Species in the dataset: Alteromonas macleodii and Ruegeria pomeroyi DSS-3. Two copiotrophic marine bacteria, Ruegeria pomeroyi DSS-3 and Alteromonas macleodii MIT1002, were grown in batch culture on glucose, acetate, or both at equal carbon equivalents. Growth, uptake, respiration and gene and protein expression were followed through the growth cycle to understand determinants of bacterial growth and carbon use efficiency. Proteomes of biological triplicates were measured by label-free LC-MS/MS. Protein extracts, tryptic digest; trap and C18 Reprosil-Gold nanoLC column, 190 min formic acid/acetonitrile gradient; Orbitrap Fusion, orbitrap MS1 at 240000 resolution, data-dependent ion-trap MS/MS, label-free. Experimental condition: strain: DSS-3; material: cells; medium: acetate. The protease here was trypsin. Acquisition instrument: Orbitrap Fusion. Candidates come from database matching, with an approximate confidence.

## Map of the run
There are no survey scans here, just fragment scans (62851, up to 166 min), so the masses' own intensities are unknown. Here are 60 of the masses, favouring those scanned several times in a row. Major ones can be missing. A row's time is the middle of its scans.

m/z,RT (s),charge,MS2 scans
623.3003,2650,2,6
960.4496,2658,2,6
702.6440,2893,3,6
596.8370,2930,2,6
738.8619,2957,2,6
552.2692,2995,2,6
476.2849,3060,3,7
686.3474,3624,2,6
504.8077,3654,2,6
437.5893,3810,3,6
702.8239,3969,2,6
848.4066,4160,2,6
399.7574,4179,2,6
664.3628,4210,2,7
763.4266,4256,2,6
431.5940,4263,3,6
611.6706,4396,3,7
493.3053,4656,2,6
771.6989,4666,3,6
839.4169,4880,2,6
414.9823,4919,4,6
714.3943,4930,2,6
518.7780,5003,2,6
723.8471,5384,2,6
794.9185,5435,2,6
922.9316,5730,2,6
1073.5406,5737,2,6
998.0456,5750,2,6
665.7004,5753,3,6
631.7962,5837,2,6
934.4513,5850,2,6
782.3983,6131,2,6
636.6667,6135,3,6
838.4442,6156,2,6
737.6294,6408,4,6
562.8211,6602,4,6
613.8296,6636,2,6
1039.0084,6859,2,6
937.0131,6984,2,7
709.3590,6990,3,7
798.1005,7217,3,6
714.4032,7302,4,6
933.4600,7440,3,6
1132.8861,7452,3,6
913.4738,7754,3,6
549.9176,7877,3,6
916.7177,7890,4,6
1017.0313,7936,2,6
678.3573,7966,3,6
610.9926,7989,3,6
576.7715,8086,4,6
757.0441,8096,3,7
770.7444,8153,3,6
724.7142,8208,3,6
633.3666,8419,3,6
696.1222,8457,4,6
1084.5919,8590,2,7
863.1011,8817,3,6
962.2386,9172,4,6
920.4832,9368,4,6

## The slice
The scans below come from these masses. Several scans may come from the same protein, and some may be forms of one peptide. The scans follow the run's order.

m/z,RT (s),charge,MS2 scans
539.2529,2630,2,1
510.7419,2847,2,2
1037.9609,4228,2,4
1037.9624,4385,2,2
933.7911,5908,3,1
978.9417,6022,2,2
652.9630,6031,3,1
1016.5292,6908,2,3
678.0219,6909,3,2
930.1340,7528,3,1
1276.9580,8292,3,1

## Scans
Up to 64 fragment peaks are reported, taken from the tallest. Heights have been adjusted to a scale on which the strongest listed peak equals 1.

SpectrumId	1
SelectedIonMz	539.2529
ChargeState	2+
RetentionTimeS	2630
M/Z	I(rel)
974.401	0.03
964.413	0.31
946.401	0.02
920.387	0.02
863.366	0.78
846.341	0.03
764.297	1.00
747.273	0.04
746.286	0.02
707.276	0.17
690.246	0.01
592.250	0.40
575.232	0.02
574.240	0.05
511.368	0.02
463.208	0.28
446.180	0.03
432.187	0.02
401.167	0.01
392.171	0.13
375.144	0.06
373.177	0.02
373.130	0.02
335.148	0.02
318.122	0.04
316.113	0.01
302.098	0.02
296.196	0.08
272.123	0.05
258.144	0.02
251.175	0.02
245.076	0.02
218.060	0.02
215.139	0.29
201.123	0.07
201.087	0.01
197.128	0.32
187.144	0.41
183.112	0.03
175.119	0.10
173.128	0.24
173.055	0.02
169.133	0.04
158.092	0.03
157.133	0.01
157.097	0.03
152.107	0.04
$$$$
Peptide matches:
  ITVGDEAGC[Carbamidomethyl]R (0.99)
Protein: Histidinol-phosphate aminotransferase (hisC, Q5LNM6)
Peak identities: 175.119: y1 | 335.148: y2 | 392.171: y3 | 463.208: y4 | 592.250: y5 | 707.276: y6 | 764.297: y7 | 863.366: y8 | 432.187: y8++ | 964.413: y9 | 215.139: b2 | 158.092: y1-NH3 | 318.122: y2-NH3 | 375.144: y3-NH3 | 446.180: y4-NH3 | 574.240: y5-H2O | 690.246: y6-NH3 | 746.286: y7-H2O | 747.273: y7-NH3 | 846.341: y8-NH3 | 946.401: y9-H2O | 197.128: b2-H2O | 296.196: b3-H2O | 187.144: a2 | 157.097: internal VG | 173.055: internal GD | 173.128: internal TV-CO | 183.112: internal TV-H2O | 201.087: internal EA | 201.123: internal TV | 218.060: internal GC[Carbamidomethyl] | 245.076: internal DE | 258.144: internal TVG | 272.123: internal VGD | 302.098: internal GDE | 316.113: internal DEA | 401.167: internal VGDE

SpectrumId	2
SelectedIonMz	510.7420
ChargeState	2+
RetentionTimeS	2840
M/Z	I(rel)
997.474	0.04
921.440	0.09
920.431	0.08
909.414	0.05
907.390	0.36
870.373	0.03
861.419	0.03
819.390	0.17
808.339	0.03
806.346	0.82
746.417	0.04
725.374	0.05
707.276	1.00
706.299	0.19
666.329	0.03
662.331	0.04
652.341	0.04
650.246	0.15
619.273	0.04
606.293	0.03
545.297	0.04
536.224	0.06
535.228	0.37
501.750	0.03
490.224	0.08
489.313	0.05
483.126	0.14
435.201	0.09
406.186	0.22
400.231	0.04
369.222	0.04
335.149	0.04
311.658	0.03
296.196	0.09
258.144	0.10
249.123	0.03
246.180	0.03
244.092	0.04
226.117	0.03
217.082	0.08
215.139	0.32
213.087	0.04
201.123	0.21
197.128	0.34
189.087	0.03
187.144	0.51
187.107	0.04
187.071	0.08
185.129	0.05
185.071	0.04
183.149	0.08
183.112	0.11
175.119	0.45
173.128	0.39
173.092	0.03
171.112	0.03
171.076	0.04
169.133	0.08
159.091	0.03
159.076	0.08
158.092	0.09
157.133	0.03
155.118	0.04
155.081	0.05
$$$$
Relative to scan 1, the neutral mass is about 57.02 Da lighter. The peaks in common include that scan's b2 and y1. Moved by the same mass: scan 1's y3 to 335.149, y4 to 406.186, y5 to 535.228, y7 to 707.276, y8 to 806.346.
Peptide matches:
  ITVGDEAGCR (0.99)
Protein: Histidinol-phosphate aminotransferase (hisC, Q5LNM6)
Peak identities: 175.119: y1 | 335.149: y3 | 406.186: y4 | 535.228: y5 | 707.276: y7 | 806.346: y8 | 907.390: y9 | 215.139: b2 | 158.092: y1-NH3 | 197.128: b2-H2O | 296.196: b3-H2O | 187.144: a2 | 173.128: internal TV-CO | 183.112: internal TV-H2O | 201.123: internal TV | 258.144: internal TVG

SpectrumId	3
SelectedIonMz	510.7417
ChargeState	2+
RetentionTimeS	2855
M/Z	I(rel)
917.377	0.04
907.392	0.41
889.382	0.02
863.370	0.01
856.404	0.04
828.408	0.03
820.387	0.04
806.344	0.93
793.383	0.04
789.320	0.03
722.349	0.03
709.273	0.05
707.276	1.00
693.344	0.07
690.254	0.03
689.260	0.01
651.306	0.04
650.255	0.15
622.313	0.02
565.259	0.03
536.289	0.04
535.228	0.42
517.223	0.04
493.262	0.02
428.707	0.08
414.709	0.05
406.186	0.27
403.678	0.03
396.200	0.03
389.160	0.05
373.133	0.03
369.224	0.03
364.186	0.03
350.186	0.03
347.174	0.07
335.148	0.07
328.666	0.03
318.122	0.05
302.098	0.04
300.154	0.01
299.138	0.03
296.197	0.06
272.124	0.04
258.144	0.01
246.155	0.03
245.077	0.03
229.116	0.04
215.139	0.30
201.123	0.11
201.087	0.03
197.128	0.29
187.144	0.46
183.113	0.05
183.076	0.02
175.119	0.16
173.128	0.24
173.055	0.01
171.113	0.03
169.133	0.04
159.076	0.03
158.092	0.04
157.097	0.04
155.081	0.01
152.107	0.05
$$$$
Same precursor as scan 2 and at about the same time. Recurring here: scan 2's b2, y1, y3, y4, y5, y7, y8 and y9.
Peptide matches:
  ITVGDEAGCR (0.99)
Protein: Histidinol-phosphate aminotransferase (hisC, Q5LNM6)
Peak identities: 175.119: y1 | 335.148: y3 | 406.186: y4 | 535.228: y5 | 650.255: y6 | 707.276: y7 | 806.344: y8 | 403.678: y8++ | 907.392: y9 | 215.139: b2 | 158.092: y1-NH3 | 318.122: y3-NH3 | 389.160: y4-NH3 | 689.260: y7-H2O | 690.254: y7-NH3 | 789.320: y8-NH3 | 889.382: y9-H2O | 197.128: b2-H2O | 296.197: b3-H2O | 187.144: a2 | 157.097: internal VG | 173.055: internal GD | 173.128: internal TV-CO | 183.076: internal EA-H2O | 183.113: internal TV-H2O | 201.087: internal EA | 201.123: internal TV | 245.077: internal DE | 258.144: internal TVG | 272.124: internal VGD | 302.098: internal GDE | 373.133: internal GDEA

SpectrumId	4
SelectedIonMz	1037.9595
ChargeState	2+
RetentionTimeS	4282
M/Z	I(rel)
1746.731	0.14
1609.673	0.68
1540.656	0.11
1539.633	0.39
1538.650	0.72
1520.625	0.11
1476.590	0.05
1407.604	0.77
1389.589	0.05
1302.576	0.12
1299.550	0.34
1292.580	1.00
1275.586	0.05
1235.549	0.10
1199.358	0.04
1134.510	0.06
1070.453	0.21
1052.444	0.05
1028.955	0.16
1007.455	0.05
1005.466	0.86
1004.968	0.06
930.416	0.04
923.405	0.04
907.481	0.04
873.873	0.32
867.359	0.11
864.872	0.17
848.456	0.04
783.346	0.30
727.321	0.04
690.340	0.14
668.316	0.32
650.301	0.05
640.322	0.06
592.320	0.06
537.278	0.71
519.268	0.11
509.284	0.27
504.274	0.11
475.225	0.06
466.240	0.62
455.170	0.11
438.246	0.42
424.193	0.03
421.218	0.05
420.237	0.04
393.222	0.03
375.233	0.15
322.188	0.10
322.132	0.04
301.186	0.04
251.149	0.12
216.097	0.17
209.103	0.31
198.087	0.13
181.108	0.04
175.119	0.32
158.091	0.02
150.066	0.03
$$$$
Peptide matches: not identified

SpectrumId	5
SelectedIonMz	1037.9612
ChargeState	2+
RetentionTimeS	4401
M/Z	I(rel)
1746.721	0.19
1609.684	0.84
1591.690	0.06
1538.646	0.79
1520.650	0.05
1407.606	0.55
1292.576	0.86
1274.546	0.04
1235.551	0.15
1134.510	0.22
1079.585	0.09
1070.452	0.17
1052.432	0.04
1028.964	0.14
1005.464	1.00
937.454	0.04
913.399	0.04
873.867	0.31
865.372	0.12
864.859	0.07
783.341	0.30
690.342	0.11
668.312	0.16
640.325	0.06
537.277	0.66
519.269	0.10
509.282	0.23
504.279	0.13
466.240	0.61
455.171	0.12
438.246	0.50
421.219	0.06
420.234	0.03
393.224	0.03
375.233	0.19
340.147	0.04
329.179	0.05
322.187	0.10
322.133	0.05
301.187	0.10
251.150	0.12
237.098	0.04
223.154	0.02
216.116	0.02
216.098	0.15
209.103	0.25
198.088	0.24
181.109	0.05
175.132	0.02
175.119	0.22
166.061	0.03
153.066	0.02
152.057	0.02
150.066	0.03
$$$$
Peptide matches:
  GSALHAMNGTEPSMGEESIR via the M+1 peak (0.90)
Protein: Elongation factor Tu (tuf1, Q5LMR5)
Peak identities: 175.119: y1 | 375.233: y3 | 504.279: y4 | 690.342: y6 | 1005.464: y9 | 1134.510: y10 | 1235.551: y11 | 1292.576: y12 | 216.098: b3 | 329.179: b4 | 466.240: b5 | 537.277: b6 | 668.312: b7 | 1274.546: y12-H2O | 1520.650: y14-NH3 | 1591.690: y15-NH3 | 864.859: y16-NH3++ | 198.088: b3-H2O | 519.269: b6-H2O | 1052.432: b11-NH3 | 301.187: a4 | 438.246: a5 | 509.282: a6 | 640.325: a7 | 1028.964: precursor-NH3++ | 181.109: internal HA-CO | 209.103: internal HA | 223.154: internal LH-CO | 251.150: internal LH | 322.187: internal ALH | 393.224: internal ALHA

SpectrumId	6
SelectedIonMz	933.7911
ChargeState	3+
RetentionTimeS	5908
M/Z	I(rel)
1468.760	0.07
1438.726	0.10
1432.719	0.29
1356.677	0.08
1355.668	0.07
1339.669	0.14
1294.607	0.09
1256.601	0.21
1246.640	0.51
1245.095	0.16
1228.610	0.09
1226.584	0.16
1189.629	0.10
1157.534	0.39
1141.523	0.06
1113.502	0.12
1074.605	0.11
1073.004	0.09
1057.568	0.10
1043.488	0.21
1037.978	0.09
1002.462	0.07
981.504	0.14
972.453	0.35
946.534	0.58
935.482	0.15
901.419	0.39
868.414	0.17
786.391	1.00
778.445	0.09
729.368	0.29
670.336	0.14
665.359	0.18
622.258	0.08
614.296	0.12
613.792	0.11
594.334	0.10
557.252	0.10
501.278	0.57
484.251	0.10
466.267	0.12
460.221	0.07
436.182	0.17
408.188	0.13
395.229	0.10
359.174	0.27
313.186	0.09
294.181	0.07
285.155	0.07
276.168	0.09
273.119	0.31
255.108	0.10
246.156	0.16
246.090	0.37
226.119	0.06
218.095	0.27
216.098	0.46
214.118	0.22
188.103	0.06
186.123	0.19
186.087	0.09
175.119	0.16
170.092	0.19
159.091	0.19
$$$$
Peptide matches: no confident match
Part of the spectrum fits: NTGYWGDQPALAQATFK, charge 2, m/z 934.45; its peaks: 216.098: b2 | 273.119: b3 | 294.181: y2 | 395.229: y3 | 436.182: b4 | 466.267: y4 | 622.258: b5 | 665.359: y6 | 778.445: y7 | 946.534: y9 | 1189.629: y11 | 1246.640: y12 | 1432.719: y13

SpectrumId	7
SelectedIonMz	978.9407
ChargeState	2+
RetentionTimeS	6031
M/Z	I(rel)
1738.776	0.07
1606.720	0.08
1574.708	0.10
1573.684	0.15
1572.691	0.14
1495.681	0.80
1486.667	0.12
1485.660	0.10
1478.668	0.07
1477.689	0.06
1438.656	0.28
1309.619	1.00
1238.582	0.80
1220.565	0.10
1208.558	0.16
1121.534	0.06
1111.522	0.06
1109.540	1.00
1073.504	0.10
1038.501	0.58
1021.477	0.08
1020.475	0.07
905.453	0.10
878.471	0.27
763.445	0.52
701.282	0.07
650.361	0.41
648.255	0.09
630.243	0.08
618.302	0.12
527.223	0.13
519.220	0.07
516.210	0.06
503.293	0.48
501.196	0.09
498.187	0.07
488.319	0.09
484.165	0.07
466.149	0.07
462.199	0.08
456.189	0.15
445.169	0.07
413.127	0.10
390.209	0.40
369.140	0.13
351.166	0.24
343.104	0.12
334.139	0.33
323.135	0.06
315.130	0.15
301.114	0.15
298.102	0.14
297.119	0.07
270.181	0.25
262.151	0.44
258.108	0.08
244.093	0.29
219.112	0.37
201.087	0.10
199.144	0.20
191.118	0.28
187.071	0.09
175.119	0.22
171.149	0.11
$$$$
Peptide matches:
  FADQGEAEAC[Carbamidomethyl]DLFLQSR (0.99)
Protein: Histidinol-phosphate aminotransferase (hisC, Q5LNM6)
Peak identities: 175.119: y1 | 262.151: y2 | 390.209: y3 | 503.293: y4 | 650.361: y5 | 763.445: y6 | 878.471: y7 | 1038.501: y8 | 1109.540: y9 | 1238.582: y10 | 1309.619: y11 | 1438.656: y12 | 1495.681: y13 | 1738.776: y15 | 219.112: b2 | 334.139: b3 | 462.199: b4 | 519.220: b5 | 648.255: b6 | 1021.477: y8-NH3 | 1220.565: y10-H2O | 1478.668: y13-NH3 | 1606.720: y14-NH3 | 445.169: b4-NH3 | 701.282: b7-H2O | 191.118: a2 | 187.071: internal AD | 201.087: internal EA | 244.093: internal DQ | 258.108: internal GEA | 301.114: internal DQG | 315.130: internal ADQ

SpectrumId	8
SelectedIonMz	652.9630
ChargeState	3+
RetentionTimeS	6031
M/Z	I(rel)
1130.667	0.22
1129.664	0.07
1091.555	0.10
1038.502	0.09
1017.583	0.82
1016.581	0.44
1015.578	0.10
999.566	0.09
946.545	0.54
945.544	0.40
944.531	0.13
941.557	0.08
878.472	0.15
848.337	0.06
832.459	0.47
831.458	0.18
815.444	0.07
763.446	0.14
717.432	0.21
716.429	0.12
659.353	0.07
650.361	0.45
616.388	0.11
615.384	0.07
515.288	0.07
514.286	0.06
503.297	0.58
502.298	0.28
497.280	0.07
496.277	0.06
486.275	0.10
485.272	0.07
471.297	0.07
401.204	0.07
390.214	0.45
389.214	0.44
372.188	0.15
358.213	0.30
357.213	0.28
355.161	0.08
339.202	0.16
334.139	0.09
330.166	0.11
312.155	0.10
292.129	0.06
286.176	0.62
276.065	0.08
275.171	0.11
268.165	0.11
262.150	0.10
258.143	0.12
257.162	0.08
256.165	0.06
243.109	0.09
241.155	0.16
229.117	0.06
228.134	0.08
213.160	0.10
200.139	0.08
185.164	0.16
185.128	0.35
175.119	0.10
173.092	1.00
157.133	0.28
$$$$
Same neutral mass as scan 7, at another charge and at about the same time. The peaks in common include scan 7's b3, y1, y2, y4, y5, y6, y7 and y8.
Peptide matches:
  FADQGEAEAC[Carbamidomethyl]DLFLQSR (0.99)
Protein: Histidinol-phosphate aminotransferase (hisC, Q5LNM6)
Peak identities: 175.119: y1 | 262.150: y2 | 503.297: y4 | 650.361: y5 | 763.446: y6 | 878.472: y7 | 1038.502: y8 | 334.139: b3 | 848.337: b8

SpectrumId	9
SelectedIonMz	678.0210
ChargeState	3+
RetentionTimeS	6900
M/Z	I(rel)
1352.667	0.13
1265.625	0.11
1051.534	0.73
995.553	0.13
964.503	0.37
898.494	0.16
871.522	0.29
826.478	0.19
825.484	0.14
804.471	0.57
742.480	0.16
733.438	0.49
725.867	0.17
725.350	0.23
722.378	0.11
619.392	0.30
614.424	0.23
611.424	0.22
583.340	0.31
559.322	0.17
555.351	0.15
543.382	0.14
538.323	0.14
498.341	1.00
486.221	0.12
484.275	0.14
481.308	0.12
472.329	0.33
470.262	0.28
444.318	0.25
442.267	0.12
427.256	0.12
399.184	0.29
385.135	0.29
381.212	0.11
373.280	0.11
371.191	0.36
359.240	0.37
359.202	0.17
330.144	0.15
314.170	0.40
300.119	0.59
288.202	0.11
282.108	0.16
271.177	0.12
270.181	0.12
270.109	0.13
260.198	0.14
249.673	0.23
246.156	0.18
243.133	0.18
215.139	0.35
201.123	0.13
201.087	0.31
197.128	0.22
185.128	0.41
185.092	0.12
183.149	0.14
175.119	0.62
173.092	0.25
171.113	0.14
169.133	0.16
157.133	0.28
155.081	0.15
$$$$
Peptide matches:
  LAELGVPSDVSC[Carbamidomethyl]ANFILAR (0.99)
Protein: Histidinol-phosphate aminotransferase (hisC, Q5LNM6)
Peak identities: 175.119: y1 | 246.156: y2 | 359.240: y3 | 619.392: y5 | 733.438: y6 | 804.471: y7 | 964.503: y8 | 1051.534: y9 | 1265.625: y11 | 1352.667: y12 | 185.128: b2 | 314.170: b3 | 427.256: b4 | 484.275: b5 | 583.340: b6 | 157.133: a2 | 555.351: a6 | 270.181: internal LGV | 282.108: internal PSD-H2O | 300.119: internal PSD | 371.191: internal AELG | 399.184: internal VPSD | 486.221: internal PSDVS
Likely interfering peptide: EAFAGKEELSVEQAVALIK, charge 3, m/z 678.04; its peaks: 201.087: b2 | 260.198: y2 | 373.280: y3 | 444.318: y4 | 543.382: y5 | 614.424: y6 | 742.480: y7 | 871.522: y8

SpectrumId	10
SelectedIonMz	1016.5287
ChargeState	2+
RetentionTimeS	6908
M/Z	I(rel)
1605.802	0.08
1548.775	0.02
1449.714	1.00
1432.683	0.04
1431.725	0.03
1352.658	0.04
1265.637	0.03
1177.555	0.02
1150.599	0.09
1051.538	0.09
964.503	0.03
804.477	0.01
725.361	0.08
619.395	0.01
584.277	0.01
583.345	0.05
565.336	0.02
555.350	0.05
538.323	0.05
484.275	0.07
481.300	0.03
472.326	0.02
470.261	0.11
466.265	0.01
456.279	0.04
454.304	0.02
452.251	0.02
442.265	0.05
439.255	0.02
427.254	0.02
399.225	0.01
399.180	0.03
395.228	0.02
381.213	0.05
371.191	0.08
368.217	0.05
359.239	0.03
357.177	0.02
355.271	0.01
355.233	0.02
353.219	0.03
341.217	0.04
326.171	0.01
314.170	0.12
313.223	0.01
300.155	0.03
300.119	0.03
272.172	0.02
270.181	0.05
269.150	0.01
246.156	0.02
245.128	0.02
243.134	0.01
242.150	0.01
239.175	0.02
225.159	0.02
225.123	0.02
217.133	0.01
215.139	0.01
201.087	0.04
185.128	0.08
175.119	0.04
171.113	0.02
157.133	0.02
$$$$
The same neutral mass as scan 9, in a different charge state and at about the same time. Recurring here: that scan's y2, y3, y5, y7, y8, y9, y11 and y12.
Peptide matches:
  LAELGVPSDVSC[Carbamidomethyl]ANFILAR (0.99)
Protein: Histidinol-phosphate aminotransferase (hisC, Q5LNM6)
Peak identities: 175.119: y1 | 246.156: y2 | 359.239: y3 | 472.326: y4 | 619.395: y5 | 804.477: y7 | 964.503: y8 | 1051.538: y9 | 1150.599: y10 | 1265.637: y11 | 1352.658: y12 | 1449.714: y13 | 725.361: y13++ | 1548.775: y14 | 1605.802: y15 | 185.128: b2 | 314.170: b3 | 427.254: b4 | 484.275: b5 | 583.345: b6 | 1432.683: y13-NH3 | 466.265: b5-H2O | 565.336: b6-H2O | 157.133: a2 | 456.279: a5 | 555.350: a6 | 171.113: internal LG | 201.087: internal AE | 215.139: internal EL-CO | 225.123: internal EL-H2O | 243.134: internal EL | 270.181: internal LGV | 300.119: internal PSD | 300.155: internal ELG | 371.191: internal AELG | 399.225: internal ELGV

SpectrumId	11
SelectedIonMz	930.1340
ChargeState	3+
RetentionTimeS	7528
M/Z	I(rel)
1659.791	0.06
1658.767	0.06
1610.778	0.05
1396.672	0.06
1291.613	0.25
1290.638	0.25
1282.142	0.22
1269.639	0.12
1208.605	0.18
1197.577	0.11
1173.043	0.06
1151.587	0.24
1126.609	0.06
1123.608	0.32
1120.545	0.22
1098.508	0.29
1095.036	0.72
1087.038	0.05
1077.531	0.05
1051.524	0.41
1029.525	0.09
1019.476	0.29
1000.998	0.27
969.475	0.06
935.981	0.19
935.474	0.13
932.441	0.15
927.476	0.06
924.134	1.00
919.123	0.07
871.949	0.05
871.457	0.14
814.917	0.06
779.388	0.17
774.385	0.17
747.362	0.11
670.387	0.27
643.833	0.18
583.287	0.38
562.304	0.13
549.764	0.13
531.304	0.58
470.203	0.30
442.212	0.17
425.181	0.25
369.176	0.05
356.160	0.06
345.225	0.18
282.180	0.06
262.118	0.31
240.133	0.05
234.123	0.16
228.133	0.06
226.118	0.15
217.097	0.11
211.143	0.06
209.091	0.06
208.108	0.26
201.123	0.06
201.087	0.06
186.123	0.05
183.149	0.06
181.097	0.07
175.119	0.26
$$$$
Peptide matches:
  QPFNLSTMQLAAAEAAVRDQDWVAR (0.99)
Protein: Histidinol-phosphate aminotransferase (hisC, Q5LNM6)
Peak identities: 175.119: y1 | 345.225: y3 | 531.304: y4 | 774.385: y6 | 643.833: y11++ | 779.388: y14++ | 814.917: y15++ | 871.457: y16++ | 935.474: y17++ | 1000.998: y18++ | 1051.524: y19++ | 1095.036: y20++ | 1151.587: y21++ | 1208.605: y22++ | 1282.142: y23++ | 226.118: b2 | 1269.639: y11-NH3 | 1610.778: y15-H2O | 208.108: b2-H2O | 209.091: b2-NH3 | 356.160: b3-NH3 | 470.203: b4-NH3 | 583.287: b5-NH3 | 1120.545: b21-H2O++ | 924.134: precursor-H2O+++ | 201.087: internal AE | 201.123: internal LS | 228.133: internal NL | 234.123: internal FN-CO | 262.118: internal FN | 935.981: y17++ isotope

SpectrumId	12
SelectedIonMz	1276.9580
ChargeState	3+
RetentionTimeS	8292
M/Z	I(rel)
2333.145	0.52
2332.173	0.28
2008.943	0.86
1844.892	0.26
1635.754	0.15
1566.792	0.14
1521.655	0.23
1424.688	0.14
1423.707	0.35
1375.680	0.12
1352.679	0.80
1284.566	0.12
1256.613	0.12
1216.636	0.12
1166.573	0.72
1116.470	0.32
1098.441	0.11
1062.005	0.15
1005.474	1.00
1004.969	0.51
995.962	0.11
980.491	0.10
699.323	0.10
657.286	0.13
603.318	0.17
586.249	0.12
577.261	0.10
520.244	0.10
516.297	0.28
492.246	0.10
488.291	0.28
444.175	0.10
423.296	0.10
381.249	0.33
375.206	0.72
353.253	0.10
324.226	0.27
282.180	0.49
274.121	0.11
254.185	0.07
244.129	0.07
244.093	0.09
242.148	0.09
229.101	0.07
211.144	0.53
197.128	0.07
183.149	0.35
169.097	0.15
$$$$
Peptide matches:
  YDAGLGFGGDYPAIVPLLPSGSDAAAPHLTWDDLPMK via the M+1 peak (0.90)
Protein: Ectoine hydrolase (doeA, Q5LUB4)
Peak identities: 375.206: y3 | 488.291: y4 | 603.318: y5 | 1005.474: y8 | 1352.679: y11 | 1423.707: y12 | 2008.943: y19 | 1004.969: y19++ | 2332.173: y22 | 1166.573: y22++ | 520.244: b5 | 577.261: b6 | 1116.470: b11 | 1284.566: b13 | 995.962: y19-H2O++ | 1098.441: b11-H2O | 492.246: a5 | 169.097: internal PA | 183.149: internal PL-CO | 197.128: internal VP | 211.144: internal PL | 229.101: internal PM | 242.148: internal AGL | 244.093: internal DAG | 282.180: internal PAI | 324.226: internal PLL | 381.249: internal PAIV | 423.296: internal IVPL | 444.175: internal PSGSD

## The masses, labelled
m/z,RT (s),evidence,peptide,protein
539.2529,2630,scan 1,ITVGDEAGC[Carbamidomethyl]R,hisC
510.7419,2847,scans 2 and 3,ITVGDEAGCR,hisC
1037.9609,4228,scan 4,unknown,-
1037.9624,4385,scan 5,GSALHAMNGTEPSMGEESIR via the M+1 peak,tuf1
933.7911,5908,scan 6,unknown,-
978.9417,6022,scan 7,FADQGEAEAC[Carbamidomethyl]DLFLQSR,hisC
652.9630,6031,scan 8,FADQGEAEAC[Carbamidomethyl]DLFLQSR,hisC
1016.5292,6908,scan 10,LAELGVPSDVSC[Carbamidomethyl]ANFILAR,hisC
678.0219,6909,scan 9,LAELGVPSDVSC[Carbamidomethyl]ANFILAR,hisC
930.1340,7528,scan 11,QPFNLSTMQLAAAEAAVRDQDWVAR,hisC
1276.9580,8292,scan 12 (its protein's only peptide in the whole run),YDAGLGFGGDYPAIVPLLPSGSDAAAPHLTWDDLPMK via the M+1 peak,doeA (rests on one peptide)

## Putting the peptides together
- Scans 1, 2, 3, 7, 8, 9, 10 and 11: 4 peptides of Histidinol-phosphate aminotransferase (hisC, Q5LNM6). These scans cover residues 245-269, 285-320 and 338-347 of its 361 residues.